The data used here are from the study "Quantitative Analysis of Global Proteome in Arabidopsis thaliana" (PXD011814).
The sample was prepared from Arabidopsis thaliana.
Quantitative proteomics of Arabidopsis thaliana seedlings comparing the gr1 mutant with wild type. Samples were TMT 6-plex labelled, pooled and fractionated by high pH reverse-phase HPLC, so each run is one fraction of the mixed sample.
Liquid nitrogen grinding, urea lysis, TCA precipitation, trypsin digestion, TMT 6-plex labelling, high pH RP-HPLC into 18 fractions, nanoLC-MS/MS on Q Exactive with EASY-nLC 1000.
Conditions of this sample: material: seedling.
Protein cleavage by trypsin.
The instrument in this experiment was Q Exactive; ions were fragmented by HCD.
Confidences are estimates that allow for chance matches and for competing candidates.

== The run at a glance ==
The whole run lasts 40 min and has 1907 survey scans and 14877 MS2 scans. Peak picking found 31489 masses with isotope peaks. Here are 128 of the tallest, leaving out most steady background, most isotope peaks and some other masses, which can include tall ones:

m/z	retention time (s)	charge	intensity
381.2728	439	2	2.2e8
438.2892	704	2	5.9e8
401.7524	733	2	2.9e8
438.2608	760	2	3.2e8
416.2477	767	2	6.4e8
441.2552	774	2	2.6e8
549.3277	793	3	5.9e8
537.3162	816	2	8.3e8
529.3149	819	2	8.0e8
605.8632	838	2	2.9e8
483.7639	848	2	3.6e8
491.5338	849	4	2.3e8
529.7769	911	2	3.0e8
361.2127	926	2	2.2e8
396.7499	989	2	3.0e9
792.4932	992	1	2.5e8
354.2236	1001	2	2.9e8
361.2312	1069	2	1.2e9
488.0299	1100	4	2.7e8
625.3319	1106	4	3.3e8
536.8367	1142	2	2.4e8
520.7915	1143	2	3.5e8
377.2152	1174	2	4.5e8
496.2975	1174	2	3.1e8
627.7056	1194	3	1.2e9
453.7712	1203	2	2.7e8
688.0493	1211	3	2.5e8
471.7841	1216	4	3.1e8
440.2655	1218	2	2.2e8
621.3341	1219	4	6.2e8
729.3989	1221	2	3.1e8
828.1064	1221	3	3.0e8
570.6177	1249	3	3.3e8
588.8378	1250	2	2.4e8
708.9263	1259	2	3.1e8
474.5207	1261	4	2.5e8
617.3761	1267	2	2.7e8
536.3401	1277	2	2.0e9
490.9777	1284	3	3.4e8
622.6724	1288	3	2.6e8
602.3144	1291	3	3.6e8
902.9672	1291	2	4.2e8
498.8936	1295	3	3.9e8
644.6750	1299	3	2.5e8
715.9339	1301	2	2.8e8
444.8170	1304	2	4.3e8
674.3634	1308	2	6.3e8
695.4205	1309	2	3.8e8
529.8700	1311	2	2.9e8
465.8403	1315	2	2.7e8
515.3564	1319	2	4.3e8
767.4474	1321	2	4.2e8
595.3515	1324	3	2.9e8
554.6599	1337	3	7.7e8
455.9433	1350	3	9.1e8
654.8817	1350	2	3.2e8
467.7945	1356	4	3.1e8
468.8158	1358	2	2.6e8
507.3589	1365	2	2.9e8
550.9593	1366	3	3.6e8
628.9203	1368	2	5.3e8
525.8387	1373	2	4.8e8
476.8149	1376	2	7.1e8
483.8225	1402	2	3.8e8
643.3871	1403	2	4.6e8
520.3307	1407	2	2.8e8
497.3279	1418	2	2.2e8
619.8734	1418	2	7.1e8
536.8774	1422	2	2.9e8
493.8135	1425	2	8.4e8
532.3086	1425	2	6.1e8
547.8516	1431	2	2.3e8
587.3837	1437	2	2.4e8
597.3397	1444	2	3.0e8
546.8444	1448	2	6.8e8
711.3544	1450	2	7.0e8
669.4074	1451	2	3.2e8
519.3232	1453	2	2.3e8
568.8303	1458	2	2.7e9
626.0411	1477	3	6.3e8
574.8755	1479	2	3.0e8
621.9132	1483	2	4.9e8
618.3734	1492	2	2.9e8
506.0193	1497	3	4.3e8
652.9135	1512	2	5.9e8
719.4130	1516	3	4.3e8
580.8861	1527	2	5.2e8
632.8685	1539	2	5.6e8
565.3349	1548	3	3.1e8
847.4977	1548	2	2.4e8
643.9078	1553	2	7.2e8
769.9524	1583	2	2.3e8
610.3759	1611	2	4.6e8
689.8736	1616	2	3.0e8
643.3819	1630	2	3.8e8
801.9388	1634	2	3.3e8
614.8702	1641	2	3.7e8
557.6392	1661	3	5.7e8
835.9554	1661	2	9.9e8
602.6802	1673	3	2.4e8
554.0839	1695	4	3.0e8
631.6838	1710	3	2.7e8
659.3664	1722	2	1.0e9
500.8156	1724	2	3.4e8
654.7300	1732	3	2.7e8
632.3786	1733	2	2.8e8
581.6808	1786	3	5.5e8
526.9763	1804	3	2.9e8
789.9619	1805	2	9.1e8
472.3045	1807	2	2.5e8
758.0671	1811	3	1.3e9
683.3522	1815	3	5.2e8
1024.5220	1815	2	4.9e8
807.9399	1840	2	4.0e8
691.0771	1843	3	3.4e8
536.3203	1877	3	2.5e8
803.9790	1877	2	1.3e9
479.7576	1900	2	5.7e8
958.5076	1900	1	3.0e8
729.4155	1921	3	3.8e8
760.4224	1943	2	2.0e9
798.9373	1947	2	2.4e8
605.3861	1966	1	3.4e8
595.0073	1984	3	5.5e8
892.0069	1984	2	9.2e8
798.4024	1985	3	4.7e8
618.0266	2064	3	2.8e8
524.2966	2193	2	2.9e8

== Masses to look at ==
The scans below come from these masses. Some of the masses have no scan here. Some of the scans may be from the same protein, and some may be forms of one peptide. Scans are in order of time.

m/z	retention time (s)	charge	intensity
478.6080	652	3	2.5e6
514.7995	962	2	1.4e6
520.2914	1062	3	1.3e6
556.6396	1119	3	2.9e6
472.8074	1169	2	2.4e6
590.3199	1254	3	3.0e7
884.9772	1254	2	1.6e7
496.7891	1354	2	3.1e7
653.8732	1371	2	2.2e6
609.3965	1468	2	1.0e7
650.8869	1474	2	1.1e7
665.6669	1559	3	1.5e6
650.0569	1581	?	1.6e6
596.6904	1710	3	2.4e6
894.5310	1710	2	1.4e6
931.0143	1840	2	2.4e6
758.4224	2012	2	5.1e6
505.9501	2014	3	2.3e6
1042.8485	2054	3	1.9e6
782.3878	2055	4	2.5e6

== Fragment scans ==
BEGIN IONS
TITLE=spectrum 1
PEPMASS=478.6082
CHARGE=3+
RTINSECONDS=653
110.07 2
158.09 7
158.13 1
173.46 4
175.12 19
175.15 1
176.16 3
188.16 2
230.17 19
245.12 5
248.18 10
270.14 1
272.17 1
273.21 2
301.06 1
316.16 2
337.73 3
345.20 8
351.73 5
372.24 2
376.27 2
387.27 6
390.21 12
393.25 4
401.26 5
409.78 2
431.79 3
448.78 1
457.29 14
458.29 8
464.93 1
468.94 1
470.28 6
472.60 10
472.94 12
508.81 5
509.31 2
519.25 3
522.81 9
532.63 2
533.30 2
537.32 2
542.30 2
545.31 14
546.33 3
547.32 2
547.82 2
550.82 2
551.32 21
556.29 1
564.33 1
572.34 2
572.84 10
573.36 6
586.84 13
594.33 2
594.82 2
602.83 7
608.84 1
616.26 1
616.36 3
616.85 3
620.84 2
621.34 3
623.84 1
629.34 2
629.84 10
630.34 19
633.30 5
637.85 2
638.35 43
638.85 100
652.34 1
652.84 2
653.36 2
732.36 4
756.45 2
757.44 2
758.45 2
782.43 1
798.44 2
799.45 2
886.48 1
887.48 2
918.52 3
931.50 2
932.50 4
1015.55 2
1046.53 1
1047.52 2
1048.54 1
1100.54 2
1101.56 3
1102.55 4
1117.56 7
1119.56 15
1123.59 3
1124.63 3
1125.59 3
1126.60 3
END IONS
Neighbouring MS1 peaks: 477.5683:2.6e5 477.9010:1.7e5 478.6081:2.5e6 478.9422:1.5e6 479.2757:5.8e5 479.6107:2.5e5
Peptide call: (tmt)-DK(tmt)VNEGASR
Confidence: firm
Could also be: none
Interpreted peaks:
ion	m/z
y1-17	158.09
y1	175.12
tag ion	230.17
y2-17	245.12
y3-17	316.16
b1	345.20
b2^2	351.73
y4	390.21
b3^2	401.26
b4^2	458.29
parent-18^3	472.60
parent-17^3	472.94
y5	519.25
b5^2	522.81
y8^2	545.31
b6^2	551.32
b7^2	586.84
y6-17	616.26
y6	633.30
y7	732.36

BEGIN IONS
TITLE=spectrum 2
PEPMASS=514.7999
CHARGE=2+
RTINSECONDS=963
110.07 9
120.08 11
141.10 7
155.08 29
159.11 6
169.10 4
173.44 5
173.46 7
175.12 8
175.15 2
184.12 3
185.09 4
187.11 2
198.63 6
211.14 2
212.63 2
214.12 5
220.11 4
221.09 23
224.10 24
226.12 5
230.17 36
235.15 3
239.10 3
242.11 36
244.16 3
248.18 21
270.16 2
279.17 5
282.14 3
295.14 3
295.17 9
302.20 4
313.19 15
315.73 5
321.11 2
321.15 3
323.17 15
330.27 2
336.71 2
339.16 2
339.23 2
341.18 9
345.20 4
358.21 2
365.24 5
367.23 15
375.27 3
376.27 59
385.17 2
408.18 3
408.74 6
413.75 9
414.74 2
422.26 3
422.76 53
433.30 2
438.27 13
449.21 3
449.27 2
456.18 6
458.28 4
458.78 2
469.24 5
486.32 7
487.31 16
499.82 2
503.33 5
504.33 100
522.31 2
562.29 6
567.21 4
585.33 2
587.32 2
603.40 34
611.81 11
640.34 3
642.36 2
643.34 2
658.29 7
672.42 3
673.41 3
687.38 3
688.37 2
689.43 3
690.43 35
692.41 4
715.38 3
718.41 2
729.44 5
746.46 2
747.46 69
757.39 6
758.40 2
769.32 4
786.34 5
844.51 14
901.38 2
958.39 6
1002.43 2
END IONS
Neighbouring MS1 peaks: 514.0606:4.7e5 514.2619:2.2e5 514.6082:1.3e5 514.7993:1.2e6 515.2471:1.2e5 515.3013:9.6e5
Peptide call: (ac)-AAPGSVQK(tmt)
Confidence: firm
Could also be: none
Interpreted peaks:
ion	m/z
internal AP-28	141.10
internal PG	155.08
internal SV-28	159.11
internal AP	169.10
b2	185.09
internal SV	187.11
internal PGS-18	224.10
internal APG	226.12
tag ion	230.17
internal PGS	242.11
b3	282.14
b4-18	321.15
y4-18^2	336.71
b4	339.16
internal PGSV	341.18
y1	376.27
b5-18	408.18
y6-18^2	413.75
y6^2	422.76
y7-18^2	449.27
y7^2	458.28
internal PGSVQ	469.24
y2-18	486.32
y2-17	487.31
y2	504.33
y3	603.40
y4-18	672.42
y4-17	673.41
y4	690.43
y5-18	729.44
y5	747.46
y6	844.51

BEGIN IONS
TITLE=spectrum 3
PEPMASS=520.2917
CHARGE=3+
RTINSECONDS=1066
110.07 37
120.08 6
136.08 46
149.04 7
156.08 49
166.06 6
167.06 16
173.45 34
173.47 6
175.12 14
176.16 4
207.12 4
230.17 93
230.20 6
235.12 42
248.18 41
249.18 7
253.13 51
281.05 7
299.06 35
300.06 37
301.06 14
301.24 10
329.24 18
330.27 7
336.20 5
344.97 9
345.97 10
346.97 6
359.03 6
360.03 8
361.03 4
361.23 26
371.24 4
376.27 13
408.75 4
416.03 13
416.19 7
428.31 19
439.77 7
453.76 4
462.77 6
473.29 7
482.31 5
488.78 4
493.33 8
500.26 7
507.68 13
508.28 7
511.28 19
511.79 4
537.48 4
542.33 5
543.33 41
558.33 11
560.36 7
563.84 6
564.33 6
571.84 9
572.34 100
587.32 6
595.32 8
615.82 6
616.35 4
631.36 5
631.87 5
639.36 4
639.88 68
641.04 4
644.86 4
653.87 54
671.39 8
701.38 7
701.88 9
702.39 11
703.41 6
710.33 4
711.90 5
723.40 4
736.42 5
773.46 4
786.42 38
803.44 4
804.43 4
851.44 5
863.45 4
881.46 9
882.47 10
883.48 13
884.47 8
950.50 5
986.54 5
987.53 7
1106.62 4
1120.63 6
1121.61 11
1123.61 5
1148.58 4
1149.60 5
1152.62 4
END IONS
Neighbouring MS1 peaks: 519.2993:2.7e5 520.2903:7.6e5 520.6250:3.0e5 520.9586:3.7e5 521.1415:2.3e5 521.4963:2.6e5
Peptide call: (tmt)-VVDQDK(tmt)YPH
Confidence: firm
Could also be: none
Interpreted peaks:
ion	m/z
imm(H)	110.07
imm(Y)	136.08
y1	156.08
tag ion	230.17
y2-18	235.12
y2	253.13
a1	301.24
b1	329.24
y3	416.19
b2	428.31
y6-17^2	500.26
b3	543.33
b6^2	572.34
y8^2	615.82
b7^2	653.87
b4	671.39
b8^2	702.39
y4	773.46
b5	786.42

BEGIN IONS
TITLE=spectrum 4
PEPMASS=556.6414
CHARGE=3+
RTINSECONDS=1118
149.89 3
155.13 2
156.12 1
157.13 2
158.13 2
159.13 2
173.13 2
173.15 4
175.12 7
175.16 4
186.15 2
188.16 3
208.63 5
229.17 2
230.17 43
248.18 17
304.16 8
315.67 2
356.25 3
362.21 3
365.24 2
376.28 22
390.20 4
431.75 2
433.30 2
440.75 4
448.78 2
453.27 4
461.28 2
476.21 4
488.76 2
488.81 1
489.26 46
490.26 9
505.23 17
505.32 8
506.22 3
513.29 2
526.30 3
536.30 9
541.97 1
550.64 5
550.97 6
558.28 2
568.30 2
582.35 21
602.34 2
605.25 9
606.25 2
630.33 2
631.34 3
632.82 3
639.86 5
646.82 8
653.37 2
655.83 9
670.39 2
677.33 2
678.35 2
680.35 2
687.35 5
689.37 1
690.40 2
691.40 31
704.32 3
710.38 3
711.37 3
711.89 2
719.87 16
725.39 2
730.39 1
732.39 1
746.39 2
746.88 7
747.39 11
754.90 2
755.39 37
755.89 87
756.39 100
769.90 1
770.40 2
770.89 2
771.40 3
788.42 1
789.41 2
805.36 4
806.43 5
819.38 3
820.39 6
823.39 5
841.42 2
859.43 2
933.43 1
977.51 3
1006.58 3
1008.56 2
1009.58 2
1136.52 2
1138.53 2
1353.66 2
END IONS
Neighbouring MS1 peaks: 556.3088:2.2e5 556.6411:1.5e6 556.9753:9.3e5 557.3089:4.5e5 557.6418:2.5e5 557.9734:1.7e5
Peptide call: (tmt)-C(cam)DK(tmt)DWEK(tmt)
Confidence: firm
Could also be: none
Interpreted peaks:
ion	m/z
tag ion	230.17
a1	362.21
y1	376.28
b1	390.20
b3^2	431.75
b4^2	489.26
b2	505.23
y2	505.32
parent-18^3	550.64
parent-17^3	550.97
y5^2	582.35
y6-17^2	631.34
y6^2	639.86
b6^2	646.82
y3	691.40
y4-18	788.42
y4	806.43
b4	977.51

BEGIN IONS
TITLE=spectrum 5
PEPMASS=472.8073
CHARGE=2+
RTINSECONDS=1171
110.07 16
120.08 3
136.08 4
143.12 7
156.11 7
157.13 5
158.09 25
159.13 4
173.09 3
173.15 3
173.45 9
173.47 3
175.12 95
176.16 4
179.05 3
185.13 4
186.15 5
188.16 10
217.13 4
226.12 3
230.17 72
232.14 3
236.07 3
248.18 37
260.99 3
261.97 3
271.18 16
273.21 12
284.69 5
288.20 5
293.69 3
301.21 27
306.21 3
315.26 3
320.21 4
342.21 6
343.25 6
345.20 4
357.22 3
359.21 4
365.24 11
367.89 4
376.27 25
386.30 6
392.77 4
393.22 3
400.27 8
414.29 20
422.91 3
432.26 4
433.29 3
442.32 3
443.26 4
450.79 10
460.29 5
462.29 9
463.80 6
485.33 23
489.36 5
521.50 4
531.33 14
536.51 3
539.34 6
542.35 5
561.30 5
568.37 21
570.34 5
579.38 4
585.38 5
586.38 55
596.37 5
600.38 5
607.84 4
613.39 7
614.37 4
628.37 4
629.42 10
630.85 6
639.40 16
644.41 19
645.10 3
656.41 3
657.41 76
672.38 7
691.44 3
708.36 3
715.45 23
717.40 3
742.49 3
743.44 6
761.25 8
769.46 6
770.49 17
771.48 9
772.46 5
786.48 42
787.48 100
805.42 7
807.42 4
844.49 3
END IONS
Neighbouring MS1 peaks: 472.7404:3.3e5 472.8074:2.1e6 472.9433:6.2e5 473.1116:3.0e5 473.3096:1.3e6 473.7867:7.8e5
Peptide call: (tmt)-AIATALR
Confidence: good
Could also be: none
Interpreted peaks:
ion	m/z
internal IA-28	157.13
y1-17	158.09
internal AT	173.09
y1	175.12
internal IA	185.13
tag ion	230.17
y2-17	271.18
a1	273.21
y2	288.20
b1	301.21
y3-17	342.21
internal IATA	357.22
a2	386.30
b2	414.29
y4-17	443.26
y4	460.29
parent-18^2	463.80
b3	485.33
y5	531.33
b4-18	568.37
b4	586.38
a5	629.42
b5-18	639.40
y6	644.41
b5	657.41

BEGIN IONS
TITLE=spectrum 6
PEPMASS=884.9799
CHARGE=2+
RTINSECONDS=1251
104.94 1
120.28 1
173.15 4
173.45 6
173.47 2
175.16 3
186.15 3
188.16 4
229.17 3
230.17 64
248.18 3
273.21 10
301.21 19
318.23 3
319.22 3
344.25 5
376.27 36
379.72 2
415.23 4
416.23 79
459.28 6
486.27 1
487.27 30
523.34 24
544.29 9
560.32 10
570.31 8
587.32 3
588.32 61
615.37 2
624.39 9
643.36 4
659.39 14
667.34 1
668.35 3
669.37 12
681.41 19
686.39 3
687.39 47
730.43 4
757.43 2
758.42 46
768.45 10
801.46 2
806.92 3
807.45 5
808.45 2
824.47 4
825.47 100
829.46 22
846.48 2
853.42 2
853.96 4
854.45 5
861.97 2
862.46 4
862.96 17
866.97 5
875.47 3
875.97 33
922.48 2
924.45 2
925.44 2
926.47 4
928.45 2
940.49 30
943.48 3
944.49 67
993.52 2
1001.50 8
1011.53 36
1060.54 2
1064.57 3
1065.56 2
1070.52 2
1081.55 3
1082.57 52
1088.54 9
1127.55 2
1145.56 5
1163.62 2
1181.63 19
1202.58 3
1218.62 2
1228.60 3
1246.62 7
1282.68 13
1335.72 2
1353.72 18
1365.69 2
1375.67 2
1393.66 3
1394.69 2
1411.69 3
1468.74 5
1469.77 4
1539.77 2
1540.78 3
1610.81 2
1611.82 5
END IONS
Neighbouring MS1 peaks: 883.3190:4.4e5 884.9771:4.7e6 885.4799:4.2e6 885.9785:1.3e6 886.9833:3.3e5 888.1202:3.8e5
Peptide call: (tmt)-ADATVAADGSGTFK(tmt)
Confidence: firm
Could also be: none
Interpreted peaks:
ion	m/z
tag ion	230.17
a1	273.21
b1	301.21
y1	376.27
b2	416.23
a3	459.28
b3	487.27
y2	523.34
a4	560.32
b4-18	570.31
b4	588.32
y3	624.39
a5	659.39
b5-18	669.37
y4	681.41
b5	687.39
a6	730.43
b6	758.42
y5	768.45
a7	801.46
y6-18	807.45
y6-17	808.45
y6	825.47
b7	829.46
parent-18^2	875.97
y7-18	922.48
y7	940.49
b8	944.49
y8-18	993.52
b9	1001.50
y8	1011.53
a10	1060.54
b10-18	1070.52
y9	1082.57
b10	1088.54
b11-18	1127.55
b11	1145.56
y10-18	1163.62
y10	1181.63
b12-18	1228.60
y11	1282.68
y12-18	1335.72
y12	1353.72
b13-18	1375.67
y13	1468.74

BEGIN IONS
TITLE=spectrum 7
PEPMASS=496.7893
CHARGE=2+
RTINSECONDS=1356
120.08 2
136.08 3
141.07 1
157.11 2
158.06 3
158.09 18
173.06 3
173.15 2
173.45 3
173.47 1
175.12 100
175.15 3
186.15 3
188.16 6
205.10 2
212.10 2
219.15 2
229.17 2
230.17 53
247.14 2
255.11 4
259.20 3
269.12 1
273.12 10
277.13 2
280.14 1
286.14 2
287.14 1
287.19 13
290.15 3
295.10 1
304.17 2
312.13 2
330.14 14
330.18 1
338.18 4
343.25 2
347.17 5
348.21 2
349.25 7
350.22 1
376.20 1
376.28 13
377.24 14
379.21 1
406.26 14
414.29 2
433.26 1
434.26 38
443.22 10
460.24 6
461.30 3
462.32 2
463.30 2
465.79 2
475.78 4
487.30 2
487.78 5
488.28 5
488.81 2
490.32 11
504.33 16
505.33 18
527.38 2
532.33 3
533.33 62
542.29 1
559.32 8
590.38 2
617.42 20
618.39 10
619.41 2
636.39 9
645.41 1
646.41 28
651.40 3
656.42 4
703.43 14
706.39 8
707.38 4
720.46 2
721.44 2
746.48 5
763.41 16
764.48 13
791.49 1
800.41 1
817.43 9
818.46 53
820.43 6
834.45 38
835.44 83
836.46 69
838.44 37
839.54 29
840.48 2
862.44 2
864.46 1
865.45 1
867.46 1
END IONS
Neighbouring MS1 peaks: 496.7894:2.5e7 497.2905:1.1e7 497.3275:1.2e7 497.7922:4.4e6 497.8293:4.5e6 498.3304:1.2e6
Peptide call: (tmt)-GFVLGDR
Confidence: firm
Could also be: none
Interpreted peaks:
ion	m/z
imm(F)	120.08
y1-18	157.11
y1-17	158.09
internal GD	173.06
y1	175.12
internal FV-28	219.15
tag ion	230.17
internal FV	247.14
a1	259.20
y2-17	273.12
internal LGD	286.14
b1	287.19
y2	290.15
y3-17	330.14
y3	347.17
a2	406.26
b2	434.26
y4-17	443.22
parent-18^2	487.78
parent-18^2+i	488.28
a3	505.33
b3	533.33
y5-17	542.29
y5	559.32
b4	646.41
b5	703.43
y6	706.39
b6	818.46

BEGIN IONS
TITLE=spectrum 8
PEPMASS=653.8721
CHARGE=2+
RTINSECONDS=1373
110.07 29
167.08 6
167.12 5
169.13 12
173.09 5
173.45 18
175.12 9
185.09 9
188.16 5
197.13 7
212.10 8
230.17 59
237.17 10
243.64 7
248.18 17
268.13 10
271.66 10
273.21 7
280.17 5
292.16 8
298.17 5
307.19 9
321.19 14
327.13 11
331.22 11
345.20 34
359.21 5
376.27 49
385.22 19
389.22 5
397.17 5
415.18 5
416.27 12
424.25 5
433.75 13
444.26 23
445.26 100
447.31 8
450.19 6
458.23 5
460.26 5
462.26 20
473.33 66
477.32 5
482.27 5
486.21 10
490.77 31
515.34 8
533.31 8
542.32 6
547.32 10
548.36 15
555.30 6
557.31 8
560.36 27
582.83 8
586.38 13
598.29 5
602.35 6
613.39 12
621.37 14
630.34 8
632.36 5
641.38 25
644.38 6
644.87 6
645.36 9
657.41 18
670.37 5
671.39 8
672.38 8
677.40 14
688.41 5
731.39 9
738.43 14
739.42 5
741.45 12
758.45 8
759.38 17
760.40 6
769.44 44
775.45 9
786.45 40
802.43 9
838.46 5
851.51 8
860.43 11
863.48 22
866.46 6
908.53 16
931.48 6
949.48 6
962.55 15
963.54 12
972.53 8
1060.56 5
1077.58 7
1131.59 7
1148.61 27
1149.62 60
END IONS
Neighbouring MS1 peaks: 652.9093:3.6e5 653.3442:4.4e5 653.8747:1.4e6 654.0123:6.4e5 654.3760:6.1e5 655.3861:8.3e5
Peptide call: (tmt)-DVWETAK(tmt)
Confidence: good
Could also be: none
Interpreted peaks:
ion	m/z
tag ion	230.17
b1	345.20
y1	376.27
a2	416.27
b2	444.26
y2	447.31
y3	548.36
a3	602.35
b3	630.34
parent-18^2	644.87
parent-17^2	645.36
y4	677.40
a4	731.39
b4	759.38
b5	860.43
y5	863.48
b6	931.48
y6	962.55

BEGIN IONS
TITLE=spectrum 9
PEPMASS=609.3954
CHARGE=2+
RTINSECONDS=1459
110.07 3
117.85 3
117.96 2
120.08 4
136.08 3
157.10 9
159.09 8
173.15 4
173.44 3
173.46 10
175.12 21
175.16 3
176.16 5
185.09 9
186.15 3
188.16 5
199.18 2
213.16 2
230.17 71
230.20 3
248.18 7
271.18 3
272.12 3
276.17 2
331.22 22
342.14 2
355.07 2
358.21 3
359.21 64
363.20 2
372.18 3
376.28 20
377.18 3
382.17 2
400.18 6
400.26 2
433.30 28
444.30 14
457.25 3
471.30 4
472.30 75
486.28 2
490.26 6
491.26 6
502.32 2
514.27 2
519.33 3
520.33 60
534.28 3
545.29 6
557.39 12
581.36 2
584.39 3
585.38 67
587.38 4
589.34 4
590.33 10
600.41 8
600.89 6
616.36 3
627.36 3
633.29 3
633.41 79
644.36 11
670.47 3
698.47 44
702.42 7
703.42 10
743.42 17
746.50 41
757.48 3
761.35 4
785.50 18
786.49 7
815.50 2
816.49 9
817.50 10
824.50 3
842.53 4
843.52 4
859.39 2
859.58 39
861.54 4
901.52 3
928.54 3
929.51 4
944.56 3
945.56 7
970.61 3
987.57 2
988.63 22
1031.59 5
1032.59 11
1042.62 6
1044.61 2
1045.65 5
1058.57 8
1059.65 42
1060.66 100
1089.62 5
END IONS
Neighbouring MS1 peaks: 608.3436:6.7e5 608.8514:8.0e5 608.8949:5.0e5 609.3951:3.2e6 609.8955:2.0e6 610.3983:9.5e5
Peptide call: (tmt)-ELILSGK(tmt)
Confidence: fair
Could also be: (tmt)-ELLLSGK(tmt) - speculative
The sequence fits with Ile and with Leu.
Interpreted peaks, taking the likeliest candidate:
ion	m/z
tag ion	230.17
a1	331.22
b1	359.21
y1	376.28
y2	433.30
a2	444.30
b2	472.30
y3-18	502.32
y3	520.33
a3	557.39
b3	585.38
y4	633.41
a4	670.47
b4	698.47
y5	746.50
b5	785.50
y6	859.58

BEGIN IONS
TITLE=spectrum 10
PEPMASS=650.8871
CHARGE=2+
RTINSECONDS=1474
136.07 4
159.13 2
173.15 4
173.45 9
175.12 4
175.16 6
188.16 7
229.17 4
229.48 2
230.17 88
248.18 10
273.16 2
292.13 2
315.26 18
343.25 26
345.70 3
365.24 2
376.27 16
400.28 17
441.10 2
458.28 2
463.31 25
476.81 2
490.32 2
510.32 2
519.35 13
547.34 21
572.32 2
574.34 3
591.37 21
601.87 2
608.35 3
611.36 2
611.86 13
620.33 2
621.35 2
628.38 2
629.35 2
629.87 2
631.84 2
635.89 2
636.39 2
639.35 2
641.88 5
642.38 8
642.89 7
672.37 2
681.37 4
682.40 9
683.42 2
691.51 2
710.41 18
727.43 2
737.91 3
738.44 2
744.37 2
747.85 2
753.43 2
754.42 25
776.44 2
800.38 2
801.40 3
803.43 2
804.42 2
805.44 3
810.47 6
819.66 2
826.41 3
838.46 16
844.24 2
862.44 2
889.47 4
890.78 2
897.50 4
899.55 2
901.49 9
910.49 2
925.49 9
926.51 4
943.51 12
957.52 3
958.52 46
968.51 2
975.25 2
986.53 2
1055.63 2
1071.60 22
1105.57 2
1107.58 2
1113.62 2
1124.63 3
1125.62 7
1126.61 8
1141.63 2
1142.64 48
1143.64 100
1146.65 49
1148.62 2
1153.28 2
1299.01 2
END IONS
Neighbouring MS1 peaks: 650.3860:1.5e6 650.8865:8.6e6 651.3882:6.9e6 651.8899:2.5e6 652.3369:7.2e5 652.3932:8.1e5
Peptide call: (tmt)-LGFYQSK(tmt)
Confidence: firm
Could also be: none
Interpreted peaks:
ion	m/z
imm(Y)	136.07
tag ion	230.17
a1	315.26
b1	343.25
y1	376.27
b2	400.28
y2	463.31
a3	519.35
b3	547.34
y3-17	574.34
y3	591.37
parent-18^2	641.88
parent-18^2+i	642.38
b4	710.41
y4	754.42
a5	810.47
b5	838.46
a6	897.50
y5	901.49
b6	925.49
y6	958.52

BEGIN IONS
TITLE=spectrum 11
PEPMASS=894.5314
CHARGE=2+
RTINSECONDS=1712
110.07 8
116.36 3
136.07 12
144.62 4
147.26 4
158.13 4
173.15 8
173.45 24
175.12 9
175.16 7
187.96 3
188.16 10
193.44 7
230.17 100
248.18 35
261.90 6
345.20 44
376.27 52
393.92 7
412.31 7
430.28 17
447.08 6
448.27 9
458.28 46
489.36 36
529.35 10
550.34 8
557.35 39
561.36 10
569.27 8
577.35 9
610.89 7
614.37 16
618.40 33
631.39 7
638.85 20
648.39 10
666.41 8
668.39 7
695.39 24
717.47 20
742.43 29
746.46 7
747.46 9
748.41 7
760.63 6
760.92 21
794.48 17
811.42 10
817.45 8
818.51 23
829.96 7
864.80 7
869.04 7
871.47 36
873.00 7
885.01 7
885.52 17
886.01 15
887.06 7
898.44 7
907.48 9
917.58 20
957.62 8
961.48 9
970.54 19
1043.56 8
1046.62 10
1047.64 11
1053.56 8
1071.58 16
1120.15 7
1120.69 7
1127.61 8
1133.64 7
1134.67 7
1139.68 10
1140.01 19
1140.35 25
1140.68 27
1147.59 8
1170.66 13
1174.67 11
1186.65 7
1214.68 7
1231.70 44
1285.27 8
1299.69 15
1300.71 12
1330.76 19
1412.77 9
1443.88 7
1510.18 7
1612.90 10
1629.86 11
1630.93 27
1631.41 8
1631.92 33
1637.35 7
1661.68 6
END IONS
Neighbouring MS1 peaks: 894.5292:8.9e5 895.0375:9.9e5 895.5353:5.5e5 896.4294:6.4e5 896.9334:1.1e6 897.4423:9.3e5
Peptide call: (tmt)-DLVGQEVTVELK(tmt)
Confidence: firm
Could also be: none
Interpreted peaks:
ion	m/z
tag ion	230.17
b1	345.20
y1	376.27
a2	430.28
b2	458.28
y2	489.36
a3	529.35
b3	557.35
b4	614.37
y3	618.40
y4	717.47
b5	742.43
y5	818.51
b6	871.47
parent-18^2	885.52
parent-17^2	886.01
y6	917.58
b7	970.54
y7	1046.62
b8-18	1053.56
b8	1071.58
b9	1170.66
y8	1174.67
y9-17	1214.68
y9	1231.70
b10	1299.69
y10	1330.76
b11	1412.77
y11	1443.88

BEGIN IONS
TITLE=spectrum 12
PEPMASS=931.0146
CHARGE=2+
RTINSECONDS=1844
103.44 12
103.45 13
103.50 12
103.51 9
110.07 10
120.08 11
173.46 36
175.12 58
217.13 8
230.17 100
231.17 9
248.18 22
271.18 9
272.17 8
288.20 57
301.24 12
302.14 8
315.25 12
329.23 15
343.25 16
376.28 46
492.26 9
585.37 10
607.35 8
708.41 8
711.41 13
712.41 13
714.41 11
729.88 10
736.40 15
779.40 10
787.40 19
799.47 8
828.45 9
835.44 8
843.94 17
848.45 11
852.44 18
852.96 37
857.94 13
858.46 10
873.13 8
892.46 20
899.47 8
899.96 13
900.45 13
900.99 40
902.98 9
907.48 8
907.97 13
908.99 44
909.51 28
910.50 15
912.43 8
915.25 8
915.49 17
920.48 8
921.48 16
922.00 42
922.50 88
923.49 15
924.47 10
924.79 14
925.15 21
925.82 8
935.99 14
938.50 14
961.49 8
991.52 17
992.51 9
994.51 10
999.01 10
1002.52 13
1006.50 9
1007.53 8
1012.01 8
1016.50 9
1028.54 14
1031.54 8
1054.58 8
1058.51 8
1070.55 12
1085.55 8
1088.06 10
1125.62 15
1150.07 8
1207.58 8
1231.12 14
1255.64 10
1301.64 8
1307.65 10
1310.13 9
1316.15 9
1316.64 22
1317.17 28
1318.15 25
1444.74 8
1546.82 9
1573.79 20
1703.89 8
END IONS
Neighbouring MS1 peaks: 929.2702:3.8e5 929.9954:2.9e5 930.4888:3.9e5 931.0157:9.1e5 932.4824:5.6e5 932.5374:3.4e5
Peptide call: not identified

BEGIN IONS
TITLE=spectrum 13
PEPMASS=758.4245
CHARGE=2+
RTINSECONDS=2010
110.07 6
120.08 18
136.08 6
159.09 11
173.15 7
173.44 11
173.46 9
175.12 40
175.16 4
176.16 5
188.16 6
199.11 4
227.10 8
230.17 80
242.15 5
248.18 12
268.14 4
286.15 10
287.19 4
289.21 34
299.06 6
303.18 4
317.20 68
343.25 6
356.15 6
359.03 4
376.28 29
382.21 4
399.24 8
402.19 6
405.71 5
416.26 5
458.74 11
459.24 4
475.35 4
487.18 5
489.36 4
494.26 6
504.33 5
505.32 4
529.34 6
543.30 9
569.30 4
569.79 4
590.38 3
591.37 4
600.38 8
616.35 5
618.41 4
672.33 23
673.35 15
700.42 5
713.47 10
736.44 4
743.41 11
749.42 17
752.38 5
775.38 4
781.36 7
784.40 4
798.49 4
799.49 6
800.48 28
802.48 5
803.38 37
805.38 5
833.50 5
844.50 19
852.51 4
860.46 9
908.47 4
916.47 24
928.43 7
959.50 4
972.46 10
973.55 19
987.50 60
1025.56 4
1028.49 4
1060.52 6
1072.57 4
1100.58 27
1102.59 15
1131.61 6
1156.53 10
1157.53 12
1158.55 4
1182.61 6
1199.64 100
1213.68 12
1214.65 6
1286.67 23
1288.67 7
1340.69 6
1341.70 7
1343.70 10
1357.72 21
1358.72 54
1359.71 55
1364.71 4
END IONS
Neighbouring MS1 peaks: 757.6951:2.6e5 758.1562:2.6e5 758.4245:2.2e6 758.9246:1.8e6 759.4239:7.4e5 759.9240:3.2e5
Peptide call: (tmt)-SPEEMLAILQR
Confidence: firm
Could also be: none
Interpreted peaks:
ion	m/z
y1	175.12
internal PE-28	199.11
internal PE	227.10
tag ion	230.17
internal LQ	242.15
y2-17	286.15
a1	289.21
y2	303.18
b1	317.20
internal PEE	356.15
y3-17	399.24
y3	416.26
internal PEEM	487.18
y4	529.34
b3	543.30
y5	600.38
b4	672.33
y6	713.47
parent-18^2	749.42
b5	803.38
y7	844.50
b6	916.47
y8	973.55
b7	987.50
b8	1100.58
y9	1102.59
y10-17	1182.61
y10	1199.64
b9	1213.68
b10	1341.70

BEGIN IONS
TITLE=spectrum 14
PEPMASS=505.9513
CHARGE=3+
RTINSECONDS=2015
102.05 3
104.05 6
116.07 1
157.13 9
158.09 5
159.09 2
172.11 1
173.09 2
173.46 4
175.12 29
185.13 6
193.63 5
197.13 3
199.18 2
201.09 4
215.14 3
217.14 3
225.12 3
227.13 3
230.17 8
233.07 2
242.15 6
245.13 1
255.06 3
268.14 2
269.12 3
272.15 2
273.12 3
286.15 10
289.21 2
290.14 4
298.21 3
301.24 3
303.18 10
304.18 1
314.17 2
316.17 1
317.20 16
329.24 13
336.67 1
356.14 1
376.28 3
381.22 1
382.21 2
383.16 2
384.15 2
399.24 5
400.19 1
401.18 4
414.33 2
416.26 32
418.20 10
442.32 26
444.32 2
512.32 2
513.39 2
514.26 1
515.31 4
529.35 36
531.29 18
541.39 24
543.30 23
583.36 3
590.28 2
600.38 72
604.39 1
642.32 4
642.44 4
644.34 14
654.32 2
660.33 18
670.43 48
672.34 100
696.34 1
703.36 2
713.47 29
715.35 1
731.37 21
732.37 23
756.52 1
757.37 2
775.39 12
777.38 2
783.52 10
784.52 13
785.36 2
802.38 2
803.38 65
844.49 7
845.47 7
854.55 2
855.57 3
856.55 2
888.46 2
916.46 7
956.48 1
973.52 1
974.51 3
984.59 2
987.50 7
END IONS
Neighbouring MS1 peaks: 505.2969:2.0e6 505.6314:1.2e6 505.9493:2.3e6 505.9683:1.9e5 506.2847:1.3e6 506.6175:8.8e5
The same neutral mass as scan 13, at another charge and at about the same time. Shared peaks include that scan's b6, b7, y1, y2, y3, y4, y5 and y6.
Peptide call: (tmt)-SPEEMLAILQR
Confidence: firm
Could also be: none
Interpreted peaks:
ion	m/z
imm(E)	102.05
imm(M)	104.05
internal LA-28	157.13
y1-17	158.09
y1	175.12
internal LA	185.13
internal ML-28	217.14
tag ion	230.17
internal LQ	242.15
internal ML	245.13
y2-17	286.15
a1	289.21
internal LAI	298.21
y2	303.18
b1	317.20
internal PEE	356.14
y3-17	399.24
y3	416.26
y4-17	512.32
a3	515.31
y4	529.35
b3	543.30
y5-17	583.36
y5	600.38
a4	644.34
b4-18	654.32
b4	672.34
y6	713.47
a5	775.39
b5-18	785.36
b5	803.38
b6	916.46
b7	987.50
Probable second peptide in the scan: (tmt)-VLVELAELQDR, charge 3, m/z 505.30; its peaks: y2 290.14, y3 418.20, b2 442.32, y4 531.29, b3 541.39, y5 660.33, b4 670.43, y6 731.37, b5 783.52, b6 854.55

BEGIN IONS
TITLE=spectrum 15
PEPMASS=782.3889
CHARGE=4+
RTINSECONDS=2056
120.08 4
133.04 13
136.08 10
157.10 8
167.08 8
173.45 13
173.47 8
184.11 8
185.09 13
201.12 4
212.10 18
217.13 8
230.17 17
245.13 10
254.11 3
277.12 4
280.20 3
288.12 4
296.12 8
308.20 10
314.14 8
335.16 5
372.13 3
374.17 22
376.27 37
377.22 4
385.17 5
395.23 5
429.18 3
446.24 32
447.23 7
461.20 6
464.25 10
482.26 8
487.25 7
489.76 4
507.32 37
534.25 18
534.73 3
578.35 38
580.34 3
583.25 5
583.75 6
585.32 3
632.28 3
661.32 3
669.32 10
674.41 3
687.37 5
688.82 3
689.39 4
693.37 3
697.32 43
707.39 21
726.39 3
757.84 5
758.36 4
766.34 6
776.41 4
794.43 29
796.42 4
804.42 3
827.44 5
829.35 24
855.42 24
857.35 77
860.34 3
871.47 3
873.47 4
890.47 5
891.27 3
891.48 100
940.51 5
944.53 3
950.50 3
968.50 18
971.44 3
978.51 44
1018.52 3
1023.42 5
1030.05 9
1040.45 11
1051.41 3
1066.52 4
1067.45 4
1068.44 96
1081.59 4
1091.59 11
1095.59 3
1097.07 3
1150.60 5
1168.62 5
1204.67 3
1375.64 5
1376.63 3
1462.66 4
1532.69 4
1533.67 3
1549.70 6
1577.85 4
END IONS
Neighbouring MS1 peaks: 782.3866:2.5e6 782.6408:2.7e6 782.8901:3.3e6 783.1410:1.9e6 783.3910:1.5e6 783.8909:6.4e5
Peptide call: (tmt)-GC(cam)SYC(cam)PNPPLSSPFELLSPSEAMK(tmt)
Confidence: firm
Could also be: none
Interpreted peaks:
ion	m/z
imm(F)	120.08
imm(C(cam))	133.04
imm(Y)	136.08
internal SP-28	157.10
internal SP-18	167.08
internal PN-28	184.11
internal SP	185.09
internal LS	201.12
internal PN	212.10
internal PF-28	217.13
tag ion	230.17
internal PF	245.13
internal FE	277.12
internal SEA	288.12
internal PSE-18	296.12
internal PPL	308.20
internal PSE	314.14
internal C(cam)PN	372.13
internal PFE	374.17
y1	376.27
internal PSEA	385.17
internal PPLS	395.23
y6^2	446.24
internal SPFE	461.20
internal PPLSS	482.26
internal PFEL	487.25
y7^2	489.76
y2	507.32
b3	534.25
y3	578.35
a4	669.32
internal PFELLS	687.37
y4-18	689.39
b4	697.32
y4	707.39
y5-18	776.41
y5	794.43
a5	829.35
b5	857.35
y6-18	873.47
y6	891.48
y7	978.51
y17^2	1030.05
a7	1040.45
b7-17	1051.41
b7	1068.44
y8	1091.59
y9	1204.67
b10	1375.64
b11	1462.66
b12-17	1532.69
b12	1549.70
y12	1577.85

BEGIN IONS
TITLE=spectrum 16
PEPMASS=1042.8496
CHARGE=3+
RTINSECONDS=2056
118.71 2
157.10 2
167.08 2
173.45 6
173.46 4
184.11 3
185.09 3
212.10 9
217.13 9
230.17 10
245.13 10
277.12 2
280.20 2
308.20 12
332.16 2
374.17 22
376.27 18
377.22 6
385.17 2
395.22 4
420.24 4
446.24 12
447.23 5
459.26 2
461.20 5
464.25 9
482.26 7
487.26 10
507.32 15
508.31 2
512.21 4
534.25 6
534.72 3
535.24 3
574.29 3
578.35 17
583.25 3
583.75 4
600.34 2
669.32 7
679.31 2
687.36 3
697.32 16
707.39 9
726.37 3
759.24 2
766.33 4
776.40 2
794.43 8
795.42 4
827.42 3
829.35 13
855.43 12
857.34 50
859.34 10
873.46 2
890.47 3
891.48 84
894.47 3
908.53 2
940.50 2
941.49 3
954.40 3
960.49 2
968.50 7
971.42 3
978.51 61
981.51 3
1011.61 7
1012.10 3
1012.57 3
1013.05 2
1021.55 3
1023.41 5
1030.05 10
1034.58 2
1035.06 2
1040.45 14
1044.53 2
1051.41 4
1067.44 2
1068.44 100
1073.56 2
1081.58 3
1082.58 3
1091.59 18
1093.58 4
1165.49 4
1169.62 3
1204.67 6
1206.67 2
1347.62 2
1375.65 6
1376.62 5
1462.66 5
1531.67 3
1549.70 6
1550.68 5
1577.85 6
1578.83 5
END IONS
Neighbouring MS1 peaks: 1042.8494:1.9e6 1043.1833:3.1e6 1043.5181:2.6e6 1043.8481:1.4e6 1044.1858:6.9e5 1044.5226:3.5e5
Same neutral mass as scan 15, in a different charge state and at about the same time. Recurring here: scan 15's y5, y6, y6^2, y7, y8, y9, y12 and y17^2.
Peptide call: (tmt)-GC(cam)SYC(cam)PNPPLSSPFELLSPSEAMK(tmt)
Confidence: firm
Could also be: none
Interpreted peaks:
ion	m/z
internal SP-28	157.10
internal SP-18	167.08
internal PN-28	184.11
internal SP	185.09
internal PN	212.10
internal PF-28	217.13
tag ion	230.17
internal PF	245.13
internal FE	277.12
internal PPL	308.20
internal SPF	332.16
internal PFE	374.17
y1	376.27
internal PPLS	395.22
y6^2	446.24
b2	447.23
internal SPFE	461.20
internal PPLSS	482.26
internal PFEL	487.26
y2	507.32
b3	534.25
y3	578.35
a4	669.32
b4-18	679.31
internal PFELLS	687.36
b4	697.32
y4	707.39
y5	794.43
a5	829.35
b5	857.34
y6-18	873.46
y6	891.48
b6	954.40
y7-18	960.49
y7	978.51
y17^2	1030.05
a7	1040.45
b7-17	1051.41
b7	1068.44
y8	1091.59
b8	1165.49
y9	1204.67
b10	1375.65
b11	1462.66
b12-18	1531.67
b12	1549.70
y12	1577.85

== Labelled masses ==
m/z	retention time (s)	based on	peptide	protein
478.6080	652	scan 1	(tmt)-DK(tmt)VNEGASR	Late embryogenesis abundant protein (LEA) family protein (A0A178UQA5)
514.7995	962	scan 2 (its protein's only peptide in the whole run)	(ac)-AAPGSVQK(tmt)	MSRB3 (rests on one peptide)
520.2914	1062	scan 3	(tmt)-VVDQDK(tmt)YPH	LSM2
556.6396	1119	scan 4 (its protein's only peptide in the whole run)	(tmt)-C(cam)DK(tmt)DWEK(tmt)	At5g63180 (rests on one peptide)
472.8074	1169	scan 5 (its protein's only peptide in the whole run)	(tmt)-AIATALR	PDC3 (rests on one peptide)
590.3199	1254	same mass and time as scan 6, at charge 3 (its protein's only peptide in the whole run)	(tmt)-ADATVAADGSGTFK(tmt)	PME3 (rests on one peptide)
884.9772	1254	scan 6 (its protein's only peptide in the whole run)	(tmt)-ADATVAADGSGTFK(tmt)	PME3 (rests on one peptide)
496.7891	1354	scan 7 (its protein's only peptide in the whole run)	(tmt)-GFVLGDR	GrpE protein homolog (A0A5S9WM58) (rests on one peptide)
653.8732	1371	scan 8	(tmt)-DVWETAK(tmt)	Late embryogenesis abundant protein (LEA) family protein (A0A178UQA5)
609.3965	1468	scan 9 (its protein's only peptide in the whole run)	(tmt)-ELILSGK(tmt) (I or L uncertain)	STR10 (or a close relative) (rests on one peptide)
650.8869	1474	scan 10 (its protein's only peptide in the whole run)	(tmt)-LGFYQSK(tmt)	MNB8.2 (rests on one peptide)
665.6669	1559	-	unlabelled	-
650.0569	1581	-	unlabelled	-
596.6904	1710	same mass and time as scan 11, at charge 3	(tmt)-DLVGQEVTVELK(tmt)	LSM2
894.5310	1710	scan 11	(tmt)-DLVGQEVTVELK(tmt)	LSM2
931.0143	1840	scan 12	unlabelled	-
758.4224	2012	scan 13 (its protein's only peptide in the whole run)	(tmt)-SPEEMLAILQR	PUX10 (rests on one peptide)
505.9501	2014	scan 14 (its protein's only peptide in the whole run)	(tmt)-SPEEMLAILQR	PUX10 (rests on one peptide)
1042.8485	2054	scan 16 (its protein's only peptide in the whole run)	(tmt)-GC(cam)SYC(cam)PNPPLSSPFELLSPSEAMK(tmt)	PNSB2 (rests on one peptide)
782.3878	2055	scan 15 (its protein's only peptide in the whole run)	(tmt)-GC(cam)SYC(cam)PNPPLSSPFELLSPSEAMK(tmt)	PNSB2 (rests on one peptide)

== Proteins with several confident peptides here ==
- Scans 1 and 8: 2 peptides of Late embryogenesis abundant protein (LEA) family protein (AXX17_At5g42430, A0A178UQA5). These scans cover residues 153-161 and 288-294 of its 342 residues.
- Scans 3 and 11: 2 peptides of Sm-like protein LSM2 (LSM2, Q1H595). These scans cover residues 9-20 and 45-53 of its 93 residues.